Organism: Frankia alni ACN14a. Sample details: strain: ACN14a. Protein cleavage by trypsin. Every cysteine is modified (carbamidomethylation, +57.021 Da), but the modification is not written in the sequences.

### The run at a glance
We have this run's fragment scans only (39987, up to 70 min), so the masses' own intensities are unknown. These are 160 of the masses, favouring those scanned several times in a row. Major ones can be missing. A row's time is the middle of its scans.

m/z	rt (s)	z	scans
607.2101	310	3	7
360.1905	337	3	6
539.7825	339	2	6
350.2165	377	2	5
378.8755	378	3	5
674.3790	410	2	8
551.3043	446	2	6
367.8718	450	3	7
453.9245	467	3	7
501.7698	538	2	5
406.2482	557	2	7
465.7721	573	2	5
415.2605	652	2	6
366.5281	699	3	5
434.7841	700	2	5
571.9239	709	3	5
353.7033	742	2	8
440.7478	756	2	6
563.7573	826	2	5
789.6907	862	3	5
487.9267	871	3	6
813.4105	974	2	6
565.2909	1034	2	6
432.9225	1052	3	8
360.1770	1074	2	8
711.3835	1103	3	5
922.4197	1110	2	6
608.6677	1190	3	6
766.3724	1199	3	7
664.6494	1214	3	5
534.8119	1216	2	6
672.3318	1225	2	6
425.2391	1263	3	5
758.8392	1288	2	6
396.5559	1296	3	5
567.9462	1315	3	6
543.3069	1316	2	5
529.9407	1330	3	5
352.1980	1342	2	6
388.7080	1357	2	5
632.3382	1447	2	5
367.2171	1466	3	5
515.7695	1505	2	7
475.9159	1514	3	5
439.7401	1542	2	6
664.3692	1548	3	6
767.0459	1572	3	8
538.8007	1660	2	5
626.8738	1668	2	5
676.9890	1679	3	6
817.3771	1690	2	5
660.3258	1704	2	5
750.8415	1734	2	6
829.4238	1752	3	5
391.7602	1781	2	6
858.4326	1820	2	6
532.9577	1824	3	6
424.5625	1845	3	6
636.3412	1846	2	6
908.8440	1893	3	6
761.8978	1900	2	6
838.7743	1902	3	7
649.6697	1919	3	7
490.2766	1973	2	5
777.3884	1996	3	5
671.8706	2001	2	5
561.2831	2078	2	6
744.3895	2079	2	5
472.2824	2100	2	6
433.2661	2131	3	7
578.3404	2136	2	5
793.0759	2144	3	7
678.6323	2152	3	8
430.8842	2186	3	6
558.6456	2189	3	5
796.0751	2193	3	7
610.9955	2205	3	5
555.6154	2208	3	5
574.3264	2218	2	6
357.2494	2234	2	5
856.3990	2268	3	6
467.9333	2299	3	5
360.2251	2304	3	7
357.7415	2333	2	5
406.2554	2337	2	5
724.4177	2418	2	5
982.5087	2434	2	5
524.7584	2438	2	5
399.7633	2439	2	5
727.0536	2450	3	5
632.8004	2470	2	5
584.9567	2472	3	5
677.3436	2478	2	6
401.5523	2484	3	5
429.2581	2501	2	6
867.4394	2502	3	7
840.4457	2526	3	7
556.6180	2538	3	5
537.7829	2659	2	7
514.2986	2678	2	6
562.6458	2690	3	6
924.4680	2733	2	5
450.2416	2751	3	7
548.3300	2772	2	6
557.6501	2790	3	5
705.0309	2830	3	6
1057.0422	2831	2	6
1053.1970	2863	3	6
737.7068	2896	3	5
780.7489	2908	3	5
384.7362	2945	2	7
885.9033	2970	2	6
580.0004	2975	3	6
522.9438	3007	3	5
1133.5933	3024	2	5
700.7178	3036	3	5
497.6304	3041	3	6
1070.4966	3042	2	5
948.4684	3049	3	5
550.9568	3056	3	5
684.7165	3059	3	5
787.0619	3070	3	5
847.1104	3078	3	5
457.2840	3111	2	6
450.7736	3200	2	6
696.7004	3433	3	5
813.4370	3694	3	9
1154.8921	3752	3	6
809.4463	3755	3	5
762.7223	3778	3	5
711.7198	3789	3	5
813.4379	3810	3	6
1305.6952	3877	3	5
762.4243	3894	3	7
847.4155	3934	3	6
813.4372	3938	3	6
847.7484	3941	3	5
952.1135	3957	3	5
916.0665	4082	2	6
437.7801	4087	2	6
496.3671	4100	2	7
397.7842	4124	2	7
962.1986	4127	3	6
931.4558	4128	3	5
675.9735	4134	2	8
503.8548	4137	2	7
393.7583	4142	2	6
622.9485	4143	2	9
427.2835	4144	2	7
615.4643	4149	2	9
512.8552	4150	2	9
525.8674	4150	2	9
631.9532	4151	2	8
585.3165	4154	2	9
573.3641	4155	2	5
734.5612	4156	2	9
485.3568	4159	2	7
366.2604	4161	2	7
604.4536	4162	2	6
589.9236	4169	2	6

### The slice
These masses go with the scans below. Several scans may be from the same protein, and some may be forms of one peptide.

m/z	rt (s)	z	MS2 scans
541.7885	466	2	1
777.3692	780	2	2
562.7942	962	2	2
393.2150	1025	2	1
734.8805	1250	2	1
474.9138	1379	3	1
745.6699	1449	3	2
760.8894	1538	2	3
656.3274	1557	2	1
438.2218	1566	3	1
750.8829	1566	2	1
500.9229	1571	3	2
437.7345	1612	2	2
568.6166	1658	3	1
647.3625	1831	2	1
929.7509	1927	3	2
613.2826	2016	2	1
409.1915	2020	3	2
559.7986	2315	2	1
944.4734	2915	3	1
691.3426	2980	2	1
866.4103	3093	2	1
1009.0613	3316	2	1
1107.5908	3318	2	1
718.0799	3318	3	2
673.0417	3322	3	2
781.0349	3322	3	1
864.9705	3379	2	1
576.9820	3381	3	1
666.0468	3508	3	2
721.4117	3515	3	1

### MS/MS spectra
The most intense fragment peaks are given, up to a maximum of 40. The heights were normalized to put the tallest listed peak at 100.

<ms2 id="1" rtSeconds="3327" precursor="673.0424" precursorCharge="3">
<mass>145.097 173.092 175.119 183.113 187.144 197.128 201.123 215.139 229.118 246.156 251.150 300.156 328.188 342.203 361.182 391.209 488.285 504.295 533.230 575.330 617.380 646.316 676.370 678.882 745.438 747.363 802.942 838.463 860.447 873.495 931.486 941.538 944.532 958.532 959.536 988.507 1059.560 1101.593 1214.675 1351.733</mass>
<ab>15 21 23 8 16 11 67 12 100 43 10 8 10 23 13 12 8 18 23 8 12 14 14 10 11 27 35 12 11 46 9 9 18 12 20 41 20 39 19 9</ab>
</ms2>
Peptide call: VELAPGVHLLGAITIGDDAR
Certainty: confident, 99%
Source protein: Serine O-acetyltransferase (FRAAL6257, Q0RCE5)
Peak labels: 175.119 y1, 187.144 int(IT-CO), 197.128 int(IT-H2O), 201.123 a2, 215.139 int(IT), 229.118 b2, 246.156 y2, 251.150 int(HL), 342.203 b3, 361.182 y3, 391.209 int(PGVH), 504.295 int(PGVHL), 533.230 y5, 617.380 int(PGVHLL), 646.316 y6, 676.370 y13++, 747.363 y7, 802.942 y16++, 838.463 y17++, 860.447 y8, 931.486 y9, 988.507 y10, 1101.593 y11, 1214.675 y12, 1351.733 y13

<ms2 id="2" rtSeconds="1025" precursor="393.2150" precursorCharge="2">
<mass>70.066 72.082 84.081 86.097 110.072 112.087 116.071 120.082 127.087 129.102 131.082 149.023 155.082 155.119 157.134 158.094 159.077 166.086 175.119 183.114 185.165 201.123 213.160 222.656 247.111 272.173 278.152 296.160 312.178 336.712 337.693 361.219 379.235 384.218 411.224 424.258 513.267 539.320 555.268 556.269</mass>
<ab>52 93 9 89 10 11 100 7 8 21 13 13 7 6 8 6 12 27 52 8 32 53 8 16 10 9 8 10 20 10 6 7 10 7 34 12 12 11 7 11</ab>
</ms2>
Peptide call: VM[+15.9949]KPPTP
Certainty: probable, 95%
Source protein: Serine O-acetyltransferase (FRAAL6257, Q0RCE5)
Peak labels: 70.066 Imm-P, 72.082 Imm-V, 84.081 Imm-K-NH3, 116.071 y1, 183.114 b2-CH4SO, 247.111 b2, 296.160 y3-H2O, 411.224 y4, 424.258 int(KPPT), 539.320 y5

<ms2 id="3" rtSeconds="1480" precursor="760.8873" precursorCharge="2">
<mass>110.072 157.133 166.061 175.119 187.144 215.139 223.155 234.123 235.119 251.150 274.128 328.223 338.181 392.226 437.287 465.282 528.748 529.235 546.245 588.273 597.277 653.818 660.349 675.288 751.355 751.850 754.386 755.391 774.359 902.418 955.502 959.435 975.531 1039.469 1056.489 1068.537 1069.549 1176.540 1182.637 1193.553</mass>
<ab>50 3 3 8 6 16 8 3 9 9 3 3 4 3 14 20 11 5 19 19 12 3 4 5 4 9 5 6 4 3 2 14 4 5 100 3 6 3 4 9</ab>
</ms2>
Peptide call: TLIHPGQVEPCNR
Certainty: confident, 99%
Source protein: Citrate lyase beta subunit (citE, Q0REF5)
Peak labels: 110.072 Imm-H, 175.119 y1, 187.144 a2, 215.139 b2, 223.155 int(IH-CO), 235.119 int(HP), 251.150 int(IH), 328.223 b3, 437.287 a4, 465.282 b4, 528.748 y9++, 546.245 y4, 588.273 y10-H2O++, 597.277 y10++, 653.818 y11++, 675.288 y5, 774.359 y6, 902.418 y7, 959.435 y8, 975.531 b9, 1039.469 y9-NH3, 1056.489 y9, 1193.553 y10

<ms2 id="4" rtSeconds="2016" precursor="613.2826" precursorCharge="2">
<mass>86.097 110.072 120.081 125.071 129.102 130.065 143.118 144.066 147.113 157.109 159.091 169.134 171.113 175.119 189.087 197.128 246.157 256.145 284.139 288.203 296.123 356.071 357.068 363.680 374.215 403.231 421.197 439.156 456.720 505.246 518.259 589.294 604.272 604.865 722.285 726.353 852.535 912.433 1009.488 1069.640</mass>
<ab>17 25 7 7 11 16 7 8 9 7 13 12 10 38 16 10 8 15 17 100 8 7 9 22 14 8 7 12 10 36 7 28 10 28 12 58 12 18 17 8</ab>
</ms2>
Peptide call: DTPWHADDLR
Certainty: confident, 99%
Source protein: Citrate lyase beta subunit (citE, Q0REF5)
Peak labels: 86.097 Imm-L/I, 110.072 Imm-H, 157.109 y1-H2O, 159.091 Imm-W, 175.119 y1, 189.087 a2, 256.145 int(PW-CO), 284.139 int(PW), 288.203 y2, 296.123 b3-H2O, 363.680 y6++, 403.231 y3, 421.197 int(PWH), 439.156 int(HADD), 456.720 y7++, 505.246 y8++, 518.259 y4, 589.294 y5, 604.272 prec-H2O++, 722.285 int(PWHADD), 726.353 y6, 912.433 y7, 1009.488 y8

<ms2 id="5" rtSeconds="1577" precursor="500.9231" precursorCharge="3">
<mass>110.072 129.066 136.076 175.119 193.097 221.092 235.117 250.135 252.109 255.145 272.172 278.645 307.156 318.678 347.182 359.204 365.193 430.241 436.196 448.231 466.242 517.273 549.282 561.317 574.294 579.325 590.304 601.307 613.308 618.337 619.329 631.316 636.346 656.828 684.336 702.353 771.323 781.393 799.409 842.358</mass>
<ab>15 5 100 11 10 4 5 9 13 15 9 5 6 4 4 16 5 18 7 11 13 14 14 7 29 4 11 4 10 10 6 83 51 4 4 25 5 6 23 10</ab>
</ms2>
Peptide call: HNLTIGYAGGSASPR
Certainty: confident, 99%
Source protein: Serine O-acetyltransferase (FRAAL6257, Q0RCE5)
Peak labels: 110.072 Imm-H, 129.066 int(AG), 136.076 Imm-Y, 175.119 y1, 193.097 int(GY-CO), 221.092 int(GY), 250.135 y5-H2O++, 252.109 b2, 255.145 y2-NH3, 272.172 y2, 278.645 y6-H2O++, 307.156 y7-H2O++, 318.678 b6++, 347.182 b3-H2O, 359.204 y3, 365.193 b3, 430.241 y4, 448.231 b4-H2O, 466.242 b4, 517.273 y5, 561.317 b5-H2O, 574.294 y6, 579.325 b5, 613.308 y7-H2O, 618.337 b6-H2O, 631.316 y7, 636.346 b6, 684.336 y8-H2O, 702.353 y8, 781.393 b7-H2O, 799.409 b7
Looks chimeric with: EGRPSEDAILTCR, charge 3, m/z 501.91; its peaks: 436.196 y3, 549.282 y4, 771.323 b7, 842.358 b8

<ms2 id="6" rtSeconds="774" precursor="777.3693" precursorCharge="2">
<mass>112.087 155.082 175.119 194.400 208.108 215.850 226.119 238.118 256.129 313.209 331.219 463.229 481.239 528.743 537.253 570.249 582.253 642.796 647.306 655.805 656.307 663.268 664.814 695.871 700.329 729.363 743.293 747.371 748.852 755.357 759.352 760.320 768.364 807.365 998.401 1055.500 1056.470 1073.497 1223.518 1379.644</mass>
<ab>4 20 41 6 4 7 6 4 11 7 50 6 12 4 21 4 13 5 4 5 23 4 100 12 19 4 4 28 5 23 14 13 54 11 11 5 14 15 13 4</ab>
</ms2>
Peptide call: GPAPGTPGGDAETDRR
Certainty: probable, 90%
Source protein: Serine O-acetyltransferase (FRAAL6257, Q0RCE5)
Peak labels: 112.087 Imm-R-NH3, 155.082 b2, 175.119 y1, 208.108 b3-H2O, 226.119 b3, 238.118 int(PGT-H2O), 256.129 int(PGT), 313.209 y2-H2O, 331.219 y2, 463.229 b6-H2O, 481.239 b6, 528.743 y10-NH3++, 537.253 y10++, 655.805 y13-H2O++, 656.307 y13-NH3++, 664.814 y13++, 700.329 y14++, 729.363 y6-H2O, 747.371 y6, 748.852 y15++, 768.364 prec-H2O++, 807.365 b10, 1056.470 y10-NH3, 1073.497 y10, 1223.518 b14

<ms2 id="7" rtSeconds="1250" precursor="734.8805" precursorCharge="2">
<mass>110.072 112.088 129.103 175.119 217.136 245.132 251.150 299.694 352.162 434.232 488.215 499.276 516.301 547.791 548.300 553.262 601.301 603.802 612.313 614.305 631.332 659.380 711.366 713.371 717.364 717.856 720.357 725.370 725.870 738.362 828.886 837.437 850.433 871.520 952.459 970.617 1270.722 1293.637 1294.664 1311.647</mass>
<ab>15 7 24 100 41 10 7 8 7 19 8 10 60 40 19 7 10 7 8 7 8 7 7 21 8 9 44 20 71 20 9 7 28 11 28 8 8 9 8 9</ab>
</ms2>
Peptide call: MIENLHVDNARR selected as M+1
Certainty: confident, 99%
Source protein: Citrate lyase beta subunit (citE, Q0REF5)
Peak labels: 110.072 Imm-H, 112.088 Imm-R-NH3, 175.119 y1, 217.136 a2, 245.132 b2, 251.150 int(LH), 352.162 int(HVD), 434.232 y7++, 488.215 b4, 499.276 y4-NH3, 516.301 y4, 547.791 y9++, 601.301 b5, 603.802 y10-NH3++, 612.313 y10++, 614.305 y5-NH3, 631.332 y5, 713.371 y6-NH3, 720.357 b6-H2O, 725.370 prec-H2O++, 725.870 prec-NH3++, 738.362 b6, 837.437 b7, 850.433 y7-NH3, 952.459 b8, 1293.637 b11

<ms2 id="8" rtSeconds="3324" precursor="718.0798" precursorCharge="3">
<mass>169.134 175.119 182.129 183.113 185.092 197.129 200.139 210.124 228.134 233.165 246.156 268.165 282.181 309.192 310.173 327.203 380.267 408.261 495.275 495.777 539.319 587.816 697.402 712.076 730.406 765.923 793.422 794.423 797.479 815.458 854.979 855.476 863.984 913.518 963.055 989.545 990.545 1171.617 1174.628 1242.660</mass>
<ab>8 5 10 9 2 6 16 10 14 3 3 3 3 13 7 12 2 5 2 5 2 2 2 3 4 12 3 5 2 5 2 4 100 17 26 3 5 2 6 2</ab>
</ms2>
Peptide call: QVVVPVASLAYVEIAAGGPRR
Certainty: probable, 90%
Source protein: ATP-binding protein (Partial) (FRAAL6056, Q0RCZ4)
Peak labels: 169.134 int(VP-CO), 175.119 y1, 197.129 int(VP), 200.139 a2, 210.124 b2-H2O, 228.134 b2, 268.165 int(PVA), 309.192 b3-H2O, 310.173 b3-NH3, 327.203 b3, 408.261 b4-H2O, 539.319 int(PVASLA), 712.076 prec-H2O+++, 730.406 y14++, 765.923 y15++, 797.479 y8, 815.458 y16++, 854.979 y17-H2O++, 855.476 y17-NH3++, 863.984 y17++, 913.518 y18++, 963.055 y19++, 1171.617 y11-NH3, 1242.660 y12-NH3

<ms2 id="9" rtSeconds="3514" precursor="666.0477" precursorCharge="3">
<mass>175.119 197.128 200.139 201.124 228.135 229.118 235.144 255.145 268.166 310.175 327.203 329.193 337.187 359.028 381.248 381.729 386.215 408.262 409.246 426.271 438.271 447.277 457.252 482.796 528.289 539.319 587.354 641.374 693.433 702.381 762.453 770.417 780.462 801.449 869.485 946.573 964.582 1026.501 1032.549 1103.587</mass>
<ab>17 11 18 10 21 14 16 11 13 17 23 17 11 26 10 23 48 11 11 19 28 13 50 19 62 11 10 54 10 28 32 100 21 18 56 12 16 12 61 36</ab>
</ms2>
Relative to scan 8, the neutral mass is about 156.10 Da lighter. The peaks in common include that scan's b2, b3 and y1. Shifted by that mass: scan 8's y8 to 641.374 (y7 here).
Peptide call: QVVVPVASLAYVEIAAGGPR
Certainty: confident, 99%
Source protein: ATP-binding protein (Partial) (FRAAL6056, Q0RCZ4)
Peak labels: 175.119 y1, 197.128 int(VP), 200.139 a2, 201.124 int(SL), 228.135 b2, 229.118 int(VE), 255.145 y2-NH3, 268.166 int(PVA), 310.175 b3-NH3, 327.203 b3, 329.193 y3, 386.215 y4, 408.262 b4-H2O, 409.246 b4-NH3, 426.271 b4, 457.252 y5, 528.289 y6, 539.319 int(PVASLA), 641.374 y7, 693.433 b7, 762.453 b8-H2O, 770.417 y8, 780.462 b8, 869.485 y9, 946.573 b10-H2O, 964.582 b10, 1032.549 y10, 1103.587 y11

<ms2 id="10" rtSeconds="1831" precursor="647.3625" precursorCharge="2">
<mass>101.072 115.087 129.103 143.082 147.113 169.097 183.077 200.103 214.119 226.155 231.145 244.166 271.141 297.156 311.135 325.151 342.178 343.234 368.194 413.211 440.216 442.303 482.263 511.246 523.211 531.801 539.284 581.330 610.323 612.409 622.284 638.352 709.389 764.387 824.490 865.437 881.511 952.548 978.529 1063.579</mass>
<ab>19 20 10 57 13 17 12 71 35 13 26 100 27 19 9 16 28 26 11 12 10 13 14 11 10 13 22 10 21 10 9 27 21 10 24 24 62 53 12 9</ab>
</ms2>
Peptide call: AAAQAGPDAVVVPK
Certainty: confident, 99%
Source protein: Citrate lyase beta subunit (citE, Q0REF5)
Peak labels: 101.072 Imm-Q, 115.087 a2, 129.103 y1-H2O, 143.082 b2, 147.113 y1, 200.103 int(AQ), 214.119 b3, 226.155 y2-H2O, 244.166 y2, 271.141 int(AAQ), 325.151 b4-NH3, 342.178 b4, 343.234 y3, 413.211 b5, 442.303 y4, 482.263 int(PDAVV), 531.801 y11-H2O++, 581.330 int(PDAVVV), 612.409 y6, 638.352 prec-H2O++, 824.490 y8, 881.511 y9, 952.548 y10, 1063.579 y11-NH3

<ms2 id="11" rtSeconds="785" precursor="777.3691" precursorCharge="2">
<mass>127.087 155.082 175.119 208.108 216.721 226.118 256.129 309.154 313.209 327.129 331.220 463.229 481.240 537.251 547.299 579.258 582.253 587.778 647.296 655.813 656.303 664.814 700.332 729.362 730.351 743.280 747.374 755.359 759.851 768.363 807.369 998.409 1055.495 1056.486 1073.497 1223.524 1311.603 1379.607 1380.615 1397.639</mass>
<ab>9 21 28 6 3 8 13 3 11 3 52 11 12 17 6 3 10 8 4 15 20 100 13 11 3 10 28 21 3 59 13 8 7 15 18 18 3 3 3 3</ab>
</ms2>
Same precursor as scan 6 and at about the same time. Shared peaks include scan 6's b14, y1, y2, y6, y10, y10++, y13++ and y14++.
Peptide call: GPAPGTPGGDAETDRR
Certainty: confident, 99%
Source protein: Serine O-acetyltransferase (FRAAL6257, Q0RCE5)
Peak labels: 127.087 a2, 155.082 b2, 175.119 y1, 208.108 b3-H2O, 226.118 b3, 256.129 int(PGT), 313.209 y2-H2O, 327.129 int(PGGD), 331.220 y2, 463.229 b6-H2O, 481.240 b6, 537.251 y10++, 547.299 y4, 579.258 y11-NH3++, 587.778 y11++, 655.813 y13-H2O++, 656.303 y13-NH3++, 664.814 y13++, 700.332 y14++, 729.362 y6-H2O, 730.351 y6-NH3, 747.374 y6, 768.363 prec-H2O++, 807.369 b10, 1055.495 y10-H2O, 1073.497 y10, 1223.524 b14, 1311.603 y13-NH3, 1379.607 b15, 1380.615 b15 iso1

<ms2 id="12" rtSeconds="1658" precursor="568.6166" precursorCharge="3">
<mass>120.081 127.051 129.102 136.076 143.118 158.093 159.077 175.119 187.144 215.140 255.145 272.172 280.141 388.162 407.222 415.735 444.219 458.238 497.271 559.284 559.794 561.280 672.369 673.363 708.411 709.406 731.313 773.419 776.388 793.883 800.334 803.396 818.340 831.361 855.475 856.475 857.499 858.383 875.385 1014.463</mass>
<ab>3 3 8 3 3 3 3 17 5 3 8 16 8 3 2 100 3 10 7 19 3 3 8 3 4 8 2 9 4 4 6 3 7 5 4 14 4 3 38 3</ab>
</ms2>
Peptide call: SYHGATGGSITLTGEPR
Certainty: confident, 99%
Source protein: Aminotransferase (FRAAL1423, Q0RQU2)
Peak labels: 136.076 Imm-Y, 158.093 y1-NH3, 175.119 y1, 255.145 y2-NH3, 272.172 y2, 280.141 y5++, 388.162 b3, 458.238 y4, 559.284 y5, 672.369 y6, 731.313 b8, 773.419 y7, 800.334 b9-H2O, 818.340 b9, 1014.463 b11-H2O

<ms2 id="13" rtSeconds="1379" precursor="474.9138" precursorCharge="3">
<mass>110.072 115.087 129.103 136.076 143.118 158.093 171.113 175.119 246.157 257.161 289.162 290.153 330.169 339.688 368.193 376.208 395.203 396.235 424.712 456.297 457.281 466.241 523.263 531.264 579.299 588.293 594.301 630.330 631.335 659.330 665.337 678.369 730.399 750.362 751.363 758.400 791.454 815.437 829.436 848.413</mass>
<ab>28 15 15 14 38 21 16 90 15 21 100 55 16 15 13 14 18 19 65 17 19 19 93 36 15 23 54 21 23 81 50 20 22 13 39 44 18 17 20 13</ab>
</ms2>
Peptide call: TRVCAAVAAGAYGR
Certainty: confident, 99%
Source protein: Citrate lyase beta subunit (citE, Q0REF5)
Peak labels: 136.076 Imm-Y, 143.118 int(AV-CO), 158.093 y1-NH3, 171.113 int(AV), 175.119 y1, 330.169 b6++, 395.203 y3, 466.241 y4, 523.263 y5, 588.293 b5, 594.301 y6, 631.335 a6, 659.330 b6, 665.337 y7, 730.399 a7, 758.400 b7, 829.436 b8
Looks chimeric with: HGRIDVLVNNAGR, charge 3, m/z 474.26; its peaks: 531.264 y5, 579.299 b5, 630.330 y6, 678.369 b6, 791.454 b7

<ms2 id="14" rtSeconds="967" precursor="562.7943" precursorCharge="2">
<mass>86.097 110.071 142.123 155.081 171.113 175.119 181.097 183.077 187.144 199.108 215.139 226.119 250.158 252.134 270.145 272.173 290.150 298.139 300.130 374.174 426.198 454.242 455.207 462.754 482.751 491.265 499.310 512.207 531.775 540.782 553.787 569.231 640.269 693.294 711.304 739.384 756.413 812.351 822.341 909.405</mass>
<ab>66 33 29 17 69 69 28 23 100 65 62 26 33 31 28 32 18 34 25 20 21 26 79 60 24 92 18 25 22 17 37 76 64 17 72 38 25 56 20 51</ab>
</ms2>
Peptide call: [+42.0106]-TGPAGAEARPR
Certainty: confident, 99%
Source protein: Chorismate dehydratase (mqnA, Q0RRY7)
Peak labels: 175.119 y1, 183.077 b2-H2O, 226.119 int(GPA), 270.145 a3, 272.173 y2, 298.139 b3, 426.198 b5, 454.242 y9-NH3++, 462.754 y9++, 482.751 y10-NH3++, 491.265 y10++, 499.310 y4, 553.787 prec-H2O++, 739.384 y7-NH3, 756.413 y7
Looks chimeric with: ITPTAAGPDHSG, charge 2, m/z 562.27; its peaks: 215.139 b2, 300.130 y3, 512.207 y5, 569.231 y6, 640.269 y7, 711.304 y8, 812.351 y9, 909.405 y10

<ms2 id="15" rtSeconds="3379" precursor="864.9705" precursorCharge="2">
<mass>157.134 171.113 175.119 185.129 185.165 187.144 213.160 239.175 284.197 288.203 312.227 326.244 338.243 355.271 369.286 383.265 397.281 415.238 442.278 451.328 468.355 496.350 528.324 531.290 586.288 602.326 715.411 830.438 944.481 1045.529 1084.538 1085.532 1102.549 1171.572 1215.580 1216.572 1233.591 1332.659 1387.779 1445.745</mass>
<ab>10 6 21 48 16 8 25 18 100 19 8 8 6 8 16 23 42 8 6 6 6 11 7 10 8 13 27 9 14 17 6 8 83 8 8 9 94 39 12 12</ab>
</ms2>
Peptide call: LAVLVMGTNDLANELR
Certainty: confident, 99%
Source protein: Citrate lyase beta subunit (citE, Q0REF5)
Peak labels: 157.134 a2, 171.113 int(AV), 175.119 y1, 185.129 b2, 185.165 int(VL-CO), 213.160 int(VL), 284.197 b3, 288.203 y2, 312.227 int(VLV), 369.286 a4, 383.265 int(AVLV), 397.281 b4, 468.355 a5, 496.350 b5, 531.290 y4, 602.326 y5, 715.411 y6, 830.438 y7, 944.481 y8, 1045.529 y9, 1084.538 y10-H2O, 1085.532 y10-NH3, 1102.549 y10, 1215.580 y11-H2O, 1216.572 y11-NH3, 1233.591 y11, 1332.659 y12, 1445.745 y13

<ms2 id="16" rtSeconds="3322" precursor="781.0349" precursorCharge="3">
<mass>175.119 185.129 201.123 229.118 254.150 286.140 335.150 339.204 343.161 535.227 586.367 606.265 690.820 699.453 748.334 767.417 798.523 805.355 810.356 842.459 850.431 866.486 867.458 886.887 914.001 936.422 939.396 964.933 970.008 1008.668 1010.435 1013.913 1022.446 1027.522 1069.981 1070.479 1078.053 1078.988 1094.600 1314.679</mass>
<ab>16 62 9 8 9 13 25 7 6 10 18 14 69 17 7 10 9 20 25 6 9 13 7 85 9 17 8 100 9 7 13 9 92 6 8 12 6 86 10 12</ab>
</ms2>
Peptide call: AILDGVYNDVRDAEGFAAECR
Certainty: confident, 99%
Source protein: Citrate lyase beta subunit (citE, Q0REF5)
Peak labels: 175.119 y1, 185.129 b2, 201.123 int(LD-CO), 229.118 int(LD), 286.140 int(LDG), 335.150 y2, 535.227 y4, 606.265 y5, 690.820 y12++, 748.334 y13++, 805.355 y14++, 810.356 y7, 886.887 y15++, 936.422 y16++, 939.396 y8, 964.933 y17++, 1010.435 y9, 1022.446 y18++, 1069.981 y19-H2O++, 1070.479 y19-NH3++, 1078.988 y19++
Looks chimeric with: ASIMQIAADQGYEVVEQHVVR, charge 3, m/z 781.73; its peaks: 767.417 y6, 866.486 y7, 1094.600 y9, 1314.679 y11

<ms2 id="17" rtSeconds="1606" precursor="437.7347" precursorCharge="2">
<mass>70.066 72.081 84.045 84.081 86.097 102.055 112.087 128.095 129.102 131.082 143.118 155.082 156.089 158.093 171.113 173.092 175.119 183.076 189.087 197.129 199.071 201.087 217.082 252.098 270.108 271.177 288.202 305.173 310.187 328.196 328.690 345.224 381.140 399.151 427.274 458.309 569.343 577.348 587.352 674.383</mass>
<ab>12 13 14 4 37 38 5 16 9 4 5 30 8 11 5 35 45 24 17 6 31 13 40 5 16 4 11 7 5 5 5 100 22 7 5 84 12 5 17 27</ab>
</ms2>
Peptide call: EASELGLR
Certainty: confident, 99%
Source protein: Serine O-acetyltransferase (FRAAL6257, Q0RCE5)
Peak labels: 84.045 Imm-E-H2O, 86.097 Imm-L/I, 102.055 a1, 112.087 Imm-R-NH3, 143.118 int(LG-CO), 158.093 y1-NH3, 171.113 int(LG), 173.092 a2, 175.119 y1, 183.076 b2-H2O, 189.087 int(SE-CO), 199.071 int(SE-H2O), 201.087 b2, 217.082 int(SE), 270.108 b3-H2O, 271.177 y2-NH3, 288.202 y2, 328.196 y3-NH3, 328.690 y6-H2O++, 345.224 y3, 399.151 b4-H2O, 458.309 y4, 569.343 y5-H2O, 587.352 y5, 674.383 y6

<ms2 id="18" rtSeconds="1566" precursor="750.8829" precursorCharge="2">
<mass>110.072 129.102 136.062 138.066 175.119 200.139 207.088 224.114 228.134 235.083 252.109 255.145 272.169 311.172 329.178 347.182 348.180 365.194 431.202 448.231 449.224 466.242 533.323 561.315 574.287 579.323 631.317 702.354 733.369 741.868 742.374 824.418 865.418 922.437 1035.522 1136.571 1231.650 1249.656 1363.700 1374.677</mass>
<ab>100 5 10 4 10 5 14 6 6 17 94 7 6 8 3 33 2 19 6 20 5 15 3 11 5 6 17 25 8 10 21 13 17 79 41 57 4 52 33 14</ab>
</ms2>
The same neutral mass as scan 5, at another charge and at about the same time. Shared peaks include scan 5's b2, b3, b4, b5, y1, y2, y7 and y8.
Peptide call: HNLTIGYAGGSASPR
Certainty: confident, 99%
Source protein: Serine O-acetyltransferase (FRAAL6257, Q0RCE5)
Peak labels: 110.072 Imm-H, 175.119 y1, 200.139 int(NL-CO), 224.114 a2, 228.134 int(NL), 235.083 b2-NH3, 252.109 b2, 255.145 y2-NH3, 272.169 y2, 347.182 b3-H2O, 365.194 b3, 448.231 b4-H2O, 466.242 b4, 561.315 b5-H2O, 579.323 b5, 631.317 y7, 702.354 y8, 742.374 prec-NH3++, 865.418 y9, 922.437 y10, 1035.522 y11, 1136.571 y12, 1231.650 y13-H2O, 1249.656 y13, 1363.700 y14

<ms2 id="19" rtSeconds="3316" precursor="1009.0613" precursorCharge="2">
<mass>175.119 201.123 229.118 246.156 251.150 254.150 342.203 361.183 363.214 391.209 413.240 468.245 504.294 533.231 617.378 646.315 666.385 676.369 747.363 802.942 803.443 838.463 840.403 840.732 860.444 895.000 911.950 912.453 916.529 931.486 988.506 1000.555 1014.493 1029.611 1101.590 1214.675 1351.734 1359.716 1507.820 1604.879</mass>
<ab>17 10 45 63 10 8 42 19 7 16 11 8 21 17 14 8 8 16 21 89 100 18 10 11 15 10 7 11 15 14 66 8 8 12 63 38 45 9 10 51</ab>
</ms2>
The same neutral mass as scan 1, in a different charge state and at about the same time. Recurring here: scan 1's y9, y10, y11, y12, y13, y13++, y16++ and y17++.
Peptide call: VELAPGVHLLGAITIGDDAR
Certainty: confident, 99%
Source protein: Serine O-acetyltransferase (FRAAL6257, Q0RCE5)
Peak labels: 175.119 y1, 201.123 a2, 229.118 b2, 246.156 y2, 251.150 int(HL), 254.150 int(PGV), 342.203 b3, 361.183 y3, 391.209 int(PGVH), 413.240 b4, 504.294 int(PGVHL), 533.231 y5, 617.378 int(PGVHLL), 646.315 y6, 666.385 b7, 676.369 y13++, 747.363 y7, 802.942 y16++, 803.443 b8, 838.463 y17++, 860.444 y8, 895.000 y18++, 916.529 b9, 931.486 y9, 988.506 y10, 1029.611 b10, 1101.590 y11, 1214.675 y12, 1351.734 y13, 1507.820 y15, 1604.879 y16

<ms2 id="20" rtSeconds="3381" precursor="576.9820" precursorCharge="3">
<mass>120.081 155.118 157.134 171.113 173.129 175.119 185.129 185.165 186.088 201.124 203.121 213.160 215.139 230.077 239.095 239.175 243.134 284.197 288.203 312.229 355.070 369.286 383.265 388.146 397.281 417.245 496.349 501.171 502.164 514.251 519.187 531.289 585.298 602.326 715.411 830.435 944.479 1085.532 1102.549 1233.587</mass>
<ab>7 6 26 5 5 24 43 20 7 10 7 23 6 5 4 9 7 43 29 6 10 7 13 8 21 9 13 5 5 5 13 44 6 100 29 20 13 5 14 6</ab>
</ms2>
The same neutral mass as scan 15, in a different charge state and at about the same time. Shared peaks include scan 15's y2, y4, y5, y6, y7, y8, y10 and y11.
Peptide call: LAVLVMGTNDLANELR
Certainty: confident, 99%
Source protein: Citrate lyase beta subunit (citE, Q0REF5)
Peak labels: 157.134 a2, 171.113 int(AV), 175.119 y1, 185.129 b2, 185.165 int(VL-CO), 186.088 int(AN), 213.160 int(VL), 215.139 int(EL-CO), 230.077 int(ND), 243.134 int(EL), 284.197 b3, 288.203 y2, 312.229 int(VLV), 369.286 a4, 383.265 int(AVLV), 388.146 int(GTND), 397.281 b4, 417.245 y3, 496.349 b5, 531.289 y4, 585.298 y5-NH3, 602.326 y5, 715.411 y6, 830.435 y7, 944.479 y8, 1085.532 y10-NH3, 1102.549 y10, 1233.587 y11

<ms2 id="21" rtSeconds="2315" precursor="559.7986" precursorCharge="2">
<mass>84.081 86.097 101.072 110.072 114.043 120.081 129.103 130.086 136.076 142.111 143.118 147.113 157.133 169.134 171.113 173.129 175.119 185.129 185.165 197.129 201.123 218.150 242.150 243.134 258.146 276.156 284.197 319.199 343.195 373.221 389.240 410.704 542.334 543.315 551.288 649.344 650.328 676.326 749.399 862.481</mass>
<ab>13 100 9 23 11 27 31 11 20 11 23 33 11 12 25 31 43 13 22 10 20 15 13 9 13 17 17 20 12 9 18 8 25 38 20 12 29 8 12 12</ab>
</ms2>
Peptide call: GLAEVAQFQR
Certainty: probable, 90%
Source protein: SnoaL-like domain-containing protein (FRAAL0343, Q0RTS9)
Peak labels: 86.097 Imm-L/I, 101.072 Imm-Q, 120.081 Imm-F, 143.118 a2, 171.113 b2, 175.119 y1, 242.150 b3, 551.288 prec-NH3++, 649.344 y5

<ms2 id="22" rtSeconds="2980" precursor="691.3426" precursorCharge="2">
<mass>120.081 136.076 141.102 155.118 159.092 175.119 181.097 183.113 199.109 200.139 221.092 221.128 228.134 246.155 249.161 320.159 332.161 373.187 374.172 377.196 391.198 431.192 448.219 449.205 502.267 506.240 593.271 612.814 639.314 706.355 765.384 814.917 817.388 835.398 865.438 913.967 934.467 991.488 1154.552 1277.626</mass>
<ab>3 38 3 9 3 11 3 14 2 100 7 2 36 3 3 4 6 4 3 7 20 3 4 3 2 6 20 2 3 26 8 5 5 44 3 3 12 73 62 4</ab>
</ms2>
Peptide call: NLYGVELSEMAR
Certainty: confident, 99%
Source protein: Serine O-acetyltransferase (FRAAL6257, Q0RCE5)
Peak labels: 136.076 Imm-Y, 175.119 y1, 200.139 a2, 221.092 int(YG), 228.134 b2, 246.155 y2, 320.159 int(YGV), 373.187 b3-H2O, 374.172 b3-NH3, 377.196 y3, 391.198 b3, 431.192 b4-NH3, 448.219 b4, 449.205 int(YGVE), 506.240 y4, 593.271 y5, 706.355 y6, 817.388 y7-H2O, 835.398 y7, 934.467 y8, 991.488 y9, 1154.552 y10

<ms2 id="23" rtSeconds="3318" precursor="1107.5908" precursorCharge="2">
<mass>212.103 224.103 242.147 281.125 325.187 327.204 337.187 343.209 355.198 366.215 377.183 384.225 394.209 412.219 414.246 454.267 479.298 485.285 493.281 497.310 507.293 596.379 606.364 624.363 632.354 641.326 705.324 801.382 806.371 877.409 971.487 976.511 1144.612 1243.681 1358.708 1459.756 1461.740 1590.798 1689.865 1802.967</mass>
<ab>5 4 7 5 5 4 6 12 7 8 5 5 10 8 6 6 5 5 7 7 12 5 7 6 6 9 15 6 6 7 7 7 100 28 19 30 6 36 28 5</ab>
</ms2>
Peptide call: IGPGSIVMTDVPAGSTVFAAPAR
Certainty: probable, 90%
Source protein: Serine O-acetyltransferase (FRAAL6257, Q0RCE5)
Peak labels: 212.103 int(GPG), 325.187 b4, 343.209 y3, 355.198 int(PGSI), 384.225 a5, 394.209 b5-H2O, 412.219 b5, 414.246 y4, 454.267 int(PGSIV), 485.285 y5, 507.293 b6-H2O, 606.364 b7-H2O, 632.354 y6, 971.487 b10, 1144.612 y12, 1243.681 y13, 1358.708 y14, 1459.756 y15, 1590.798 y16, 1689.865 y17

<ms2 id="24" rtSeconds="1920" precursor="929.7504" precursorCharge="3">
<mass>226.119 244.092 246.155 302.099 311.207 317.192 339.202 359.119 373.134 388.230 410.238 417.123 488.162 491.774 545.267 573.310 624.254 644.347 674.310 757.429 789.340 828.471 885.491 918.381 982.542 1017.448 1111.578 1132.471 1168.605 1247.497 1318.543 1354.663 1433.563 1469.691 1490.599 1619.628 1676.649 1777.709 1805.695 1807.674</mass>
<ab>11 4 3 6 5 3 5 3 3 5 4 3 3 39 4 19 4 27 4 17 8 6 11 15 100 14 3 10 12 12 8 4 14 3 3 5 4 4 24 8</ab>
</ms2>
Peptide call: VSRSDEDEVDDADGEGEPGALAGQAAAR
Certainty: confident, 99%
Source protein: Negative regulator of sigma-B (Antagonist protein rsbS) (Partial match) (FRAAL1276, Q0RR84)
Peak labels: 226.119 int(PGA), 244.092 int(ADG), 246.155 y2, 302.099 int(DDA), 317.192 y3, 339.202 int(PGAL), 359.119 int(DADG), 373.134 int(ADGE), 388.230 y4, 410.238 int(PGALA), 417.123 int(DDAD), 491.774 y11++, 545.267 b5, 573.310 y6, 624.254 b11++, 644.347 y7, 674.310 b6, 757.429 y8, 789.340 b7, 828.471 y9, 885.491 y10, 918.381 b8, 982.542 y11, 1017.448 b9, 1111.578 y12, 1132.471 b10, 1168.605 y13, 1247.497 b11, 1318.543 b12, 1354.663 y15, 1433.563 b13, 1469.691 y16, 1490.599 b14, 1619.628 b15, 1676.649 b16, 1777.709 a17, 1805.695 b17

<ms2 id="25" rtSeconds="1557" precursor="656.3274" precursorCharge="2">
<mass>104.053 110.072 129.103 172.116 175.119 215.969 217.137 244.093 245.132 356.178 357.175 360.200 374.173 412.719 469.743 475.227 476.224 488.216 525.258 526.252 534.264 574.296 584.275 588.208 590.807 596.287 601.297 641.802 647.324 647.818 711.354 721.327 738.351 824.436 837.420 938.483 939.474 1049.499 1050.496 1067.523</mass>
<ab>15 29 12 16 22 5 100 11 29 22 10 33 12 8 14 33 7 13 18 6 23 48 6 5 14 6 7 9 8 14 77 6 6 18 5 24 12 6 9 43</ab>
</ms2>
Peptide call: MIENLHVDNAR
Certainty: confident, 99%
Source protein: Citrate lyase beta subunit (citE, Q0REF5)
Peak labels: 104.053 Imm-M, 110.072 Imm-H, 175.119 y1, 217.137 a2, 244.093 int(EN), 245.132 b2, 356.178 y6++, 357.175 int(IEN), 360.200 y3, 374.173 b3, 412.719 y7++, 469.743 y8++, 475.227 y4, 488.216 b4, 525.258 y9-H2O++, 534.264 y9++, 574.296 y5, 584.275 b5-NH3, 590.807 y10++, 601.297 b5, 647.324 prec-H2O++, 647.818 prec-NH3++, 711.354 y6, 721.327 b6-NH3, 738.351 b6, 824.436 y7, 837.420 b7, 938.483 y8, 1049.499 y9-H2O, 1050.496 y9-NH3, 1067.523 y9

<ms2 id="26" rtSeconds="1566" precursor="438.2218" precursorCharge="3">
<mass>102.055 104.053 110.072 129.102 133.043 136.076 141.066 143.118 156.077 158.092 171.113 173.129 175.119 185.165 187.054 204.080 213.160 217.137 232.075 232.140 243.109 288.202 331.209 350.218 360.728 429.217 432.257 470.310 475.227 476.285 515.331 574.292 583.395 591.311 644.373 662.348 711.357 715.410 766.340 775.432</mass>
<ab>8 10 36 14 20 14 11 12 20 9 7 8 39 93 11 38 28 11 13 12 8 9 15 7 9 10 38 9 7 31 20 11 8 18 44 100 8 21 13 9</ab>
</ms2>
Peptide call: MIENLHVDNAR selected as M+1
Certainty: likely, 80%
Source protein: Citrate lyase beta subunit (citE, Q0REF5), if the peptide is right
Peak labels: 102.055 Imm-E, 104.053 Imm-M, 110.072 Imm-H, 158.092 y1-NH3, 175.119 y1, 217.137 a2, 475.227 y4, 574.292 y5, 711.357 y6

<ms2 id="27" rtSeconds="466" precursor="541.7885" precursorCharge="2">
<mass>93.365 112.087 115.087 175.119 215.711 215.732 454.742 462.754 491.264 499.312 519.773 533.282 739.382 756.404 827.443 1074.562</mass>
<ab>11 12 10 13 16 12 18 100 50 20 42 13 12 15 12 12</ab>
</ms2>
Compared with scan 14, this peptide measures about 42.01 Da lighter. Shared peaks include that scan's y1, y4, y7, y9++ and y10++.
Peptide call: TGPAGAEARPR
Certainty: confident, 99%
Source protein: Chorismate dehydratase (mqnA, Q0RRY7)
Peak labels: 112.087 Imm-R-NH3, 175.119 y1, 454.742 b10++, 462.754 y9++, 491.264 y10++, 499.312 y4, 533.282 prec-NH3++, 739.382 y7-NH3, 756.404 y7, 827.443 y8

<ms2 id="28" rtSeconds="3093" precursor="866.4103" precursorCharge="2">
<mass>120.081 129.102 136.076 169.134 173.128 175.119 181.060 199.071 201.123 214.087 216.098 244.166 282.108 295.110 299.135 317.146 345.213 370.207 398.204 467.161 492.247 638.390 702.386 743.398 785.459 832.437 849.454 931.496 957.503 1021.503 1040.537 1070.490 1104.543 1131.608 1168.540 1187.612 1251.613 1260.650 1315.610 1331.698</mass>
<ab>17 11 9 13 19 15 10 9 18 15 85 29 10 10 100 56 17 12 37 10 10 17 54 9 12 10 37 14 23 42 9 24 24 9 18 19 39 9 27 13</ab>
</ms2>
Peptide call: unassigned

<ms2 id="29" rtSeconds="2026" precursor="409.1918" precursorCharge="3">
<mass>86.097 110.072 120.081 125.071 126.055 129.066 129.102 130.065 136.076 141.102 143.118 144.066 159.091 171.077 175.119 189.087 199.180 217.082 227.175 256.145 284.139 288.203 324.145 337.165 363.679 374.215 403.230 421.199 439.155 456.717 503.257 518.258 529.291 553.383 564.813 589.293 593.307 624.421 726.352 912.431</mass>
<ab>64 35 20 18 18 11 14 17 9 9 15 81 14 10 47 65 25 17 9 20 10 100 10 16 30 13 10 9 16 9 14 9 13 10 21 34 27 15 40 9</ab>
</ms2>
The same neutral mass as scan 4, at another charge and at about the same time. The peaks in common include scan 4's y2, y3, y4, y5, y6, y6++, y7 and y7++.
Peptide call: DTPWHADDLR
Certainty: confident, 99%
Source protein: Citrate lyase beta subunit (citE, Q0REF5)
Peak labels: 86.097 Imm-L/I, 110.072 Imm-H, 159.091 Imm-W, 175.119 y1, 189.087 a2, 217.082 b2, 256.145 int(PW-CO), 284.139 int(PW), 288.203 y2, 324.145 int(WH), 337.165 y8+++, 363.679 y6++, 403.230 y3, 421.199 int(PWH), 439.155 int(HADD), 456.717 y7++, 518.258 y4, 589.293 y5, 726.352 y6, 912.431 y7

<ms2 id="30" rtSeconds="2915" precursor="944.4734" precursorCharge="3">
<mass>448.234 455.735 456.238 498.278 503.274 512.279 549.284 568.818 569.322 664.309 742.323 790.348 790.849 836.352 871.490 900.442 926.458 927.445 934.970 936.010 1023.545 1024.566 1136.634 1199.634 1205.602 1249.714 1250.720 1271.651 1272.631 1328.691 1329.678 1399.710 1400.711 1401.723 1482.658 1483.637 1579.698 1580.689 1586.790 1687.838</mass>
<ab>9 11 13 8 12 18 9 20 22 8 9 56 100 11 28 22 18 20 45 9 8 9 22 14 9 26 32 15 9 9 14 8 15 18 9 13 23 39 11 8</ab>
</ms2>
Peptide call: VHIGHHQTILIPPFCEIGDDCTLR selected as M+3
Certainty: probable, 90%
Source protein: Serine O-acetyltransferase (FRAAL6257, Q0RCE5)
Peak labels: 455.735 b8++, 456.238 b8++ iso1, 503.274 b9-H2O++, 512.279 b9++, 549.284 y4, 568.818 b10++, 569.322 b10++ iso1, 664.309 y5, 790.348 y13++, 790.849 y13++ iso1, 836.352 y7, 1023.545 b9, 1136.634 b10, 1249.714 b11, 1250.720 b11 iso1, 1482.658 y12, 1579.698 y13, 1580.689 y13 iso1

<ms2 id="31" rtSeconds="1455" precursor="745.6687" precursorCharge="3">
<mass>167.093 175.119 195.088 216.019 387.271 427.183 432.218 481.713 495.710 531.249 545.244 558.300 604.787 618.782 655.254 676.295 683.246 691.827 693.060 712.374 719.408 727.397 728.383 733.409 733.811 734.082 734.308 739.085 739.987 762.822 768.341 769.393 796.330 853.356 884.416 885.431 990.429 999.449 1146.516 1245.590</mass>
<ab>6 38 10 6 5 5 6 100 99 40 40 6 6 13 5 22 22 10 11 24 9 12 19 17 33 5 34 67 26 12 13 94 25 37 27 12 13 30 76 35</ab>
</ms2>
Peptide call: no reliable match

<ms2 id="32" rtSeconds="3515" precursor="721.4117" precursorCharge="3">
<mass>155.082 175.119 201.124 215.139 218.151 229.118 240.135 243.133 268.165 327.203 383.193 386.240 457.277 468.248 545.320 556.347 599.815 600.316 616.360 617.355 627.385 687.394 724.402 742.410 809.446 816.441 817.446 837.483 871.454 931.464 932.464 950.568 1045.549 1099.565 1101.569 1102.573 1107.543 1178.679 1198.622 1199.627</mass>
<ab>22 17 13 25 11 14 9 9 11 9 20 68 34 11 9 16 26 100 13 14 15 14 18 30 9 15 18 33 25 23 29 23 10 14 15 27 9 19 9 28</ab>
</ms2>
Peptide call: AKGLPADALILDLEDAVAPAAK
Certainty: probable, 90%
Source protein: Citrate lyase beta subunit (citE, Q0REF5)
Peak labels: 201.124 y2-NH3, 218.151 y2, 240.135 b3-NH3, 268.165 int(GLP), 386.240 y4, 457.277 y5, 468.248 int(PADAL), 556.347 y6, 627.385 y7, 724.402 b8, 742.410 y8, 837.483 b9, 871.454 y9, 950.568 b10, 1099.565 y11, 1178.679 b12

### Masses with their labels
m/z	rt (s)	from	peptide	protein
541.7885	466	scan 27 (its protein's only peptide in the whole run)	TGPAGAEARPR	mqnA (rests on one peptide)
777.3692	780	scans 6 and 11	GPAPGTPGGDAETDRR	Serine O-acetyltransferase (Q0RCE5)
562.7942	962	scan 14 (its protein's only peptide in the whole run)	[+42.0106]-TGPAGAEARPR	mqnA (rests on one peptide)
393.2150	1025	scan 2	VM[+15.9949]KPPTP	Serine O-acetyltransferase (Q0RCE5)
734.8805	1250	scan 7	MIENLHVDNARR selected as M+1	citE
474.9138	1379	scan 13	TRVCAAVAAGAYGR	citE
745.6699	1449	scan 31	no label	-
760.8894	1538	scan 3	TLIHPGQVEPCNR	citE
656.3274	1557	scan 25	MIENLHVDNAR	citE
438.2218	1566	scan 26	MIENLHVDNAR selected as M+1 (uncertain)	citE, if the peptide is right
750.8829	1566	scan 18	HNLTIGYAGGSASPR	Serine O-acetyltransferase (Q0RCE5)
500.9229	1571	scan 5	HNLTIGYAGGSASPR	Serine O-acetyltransferase (Q0RCE5)
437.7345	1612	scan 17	EASELGLR	Serine O-acetyltransferase (Q0RCE5)
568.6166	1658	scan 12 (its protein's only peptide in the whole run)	SYHGATGGSITLTGEPR	Aminotransferase (Q0RQU2) (rests on one peptide)
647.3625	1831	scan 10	AAAQAGPDAVVVPK	citE
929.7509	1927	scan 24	VSRSDEDEVDDADGEGEPGALAGQAAAR	Negative regulator of sigma-B (Antagonist protein rsbS) (Partial match) (Q0RR84)
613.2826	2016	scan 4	DTPWHADDLR	citE
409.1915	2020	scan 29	DTPWHADDLR	citE
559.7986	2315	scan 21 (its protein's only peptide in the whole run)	GLAEVAQFQR	SnoaL-like domain-containing protein (Q0RTS9) (rests on one peptide)
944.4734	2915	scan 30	VHIGHHQTILIPPFCEIGDDCTLR selected as M+3	Serine O-acetyltransferase (Q0RCE5)
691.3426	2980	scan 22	NLYGVELSEMAR	Serine O-acetyltransferase (Q0RCE5)
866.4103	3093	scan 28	no label	-
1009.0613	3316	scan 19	VELAPGVHLLGAITIGDDAR	Serine O-acetyltransferase (Q0RCE5)
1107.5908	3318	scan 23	IGPGSIVMTDVPAGSTVFAAPAR	Serine O-acetyltransferase (Q0RCE5)
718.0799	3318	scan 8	QVVVPVASLAYVEIAAGGPRR	ATP-binding protein (Partial) (Q0RCZ4)
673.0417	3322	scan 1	VELAPGVHLLGAITIGDDAR	Serine O-acetyltransferase (Q0RCE5)
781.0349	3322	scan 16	AILDGVYNDVRDAEGFAAECR	citE
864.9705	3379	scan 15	LAVLVMGTNDLANELR	citE
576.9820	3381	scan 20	LAVLVMGTNDLANELR	citE
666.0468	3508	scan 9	QVVVPVASLAYVEIAAGGPR	ATP-binding protein (Partial) (Q0RCZ4)
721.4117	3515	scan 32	AKGLPADALILDLEDAVAPAAK	citE

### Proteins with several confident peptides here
- Scans 1, 2, 5, 6, 11, 17, 18, 19, 22, 23 and 30: 8 peptides of Serine O-acetyltransferase (FRAAL6257, Q0RCE5). These scans cover residues 42-65, 121-132, 137-175 and 184-233 of its 233 residues.
- Scans 3, 4, 7, 10, 13, 15, 16, 20, 25, 29 and 32: 9 peptides of Citrate lyase beta subunit (citE, Q0REF5). These scans cover residues 12-33, 38-51, 62-85, 133-148, 175-195, 206-218 and 254-265 of its 281 residues. Scan 26 may belong here too.
- Scans 8 and 9: 2 peptides of ATP-binding protein (Partial) (FRAAL6056, Q0RCZ4). These scans cover residues 43-63 of its 68 residues.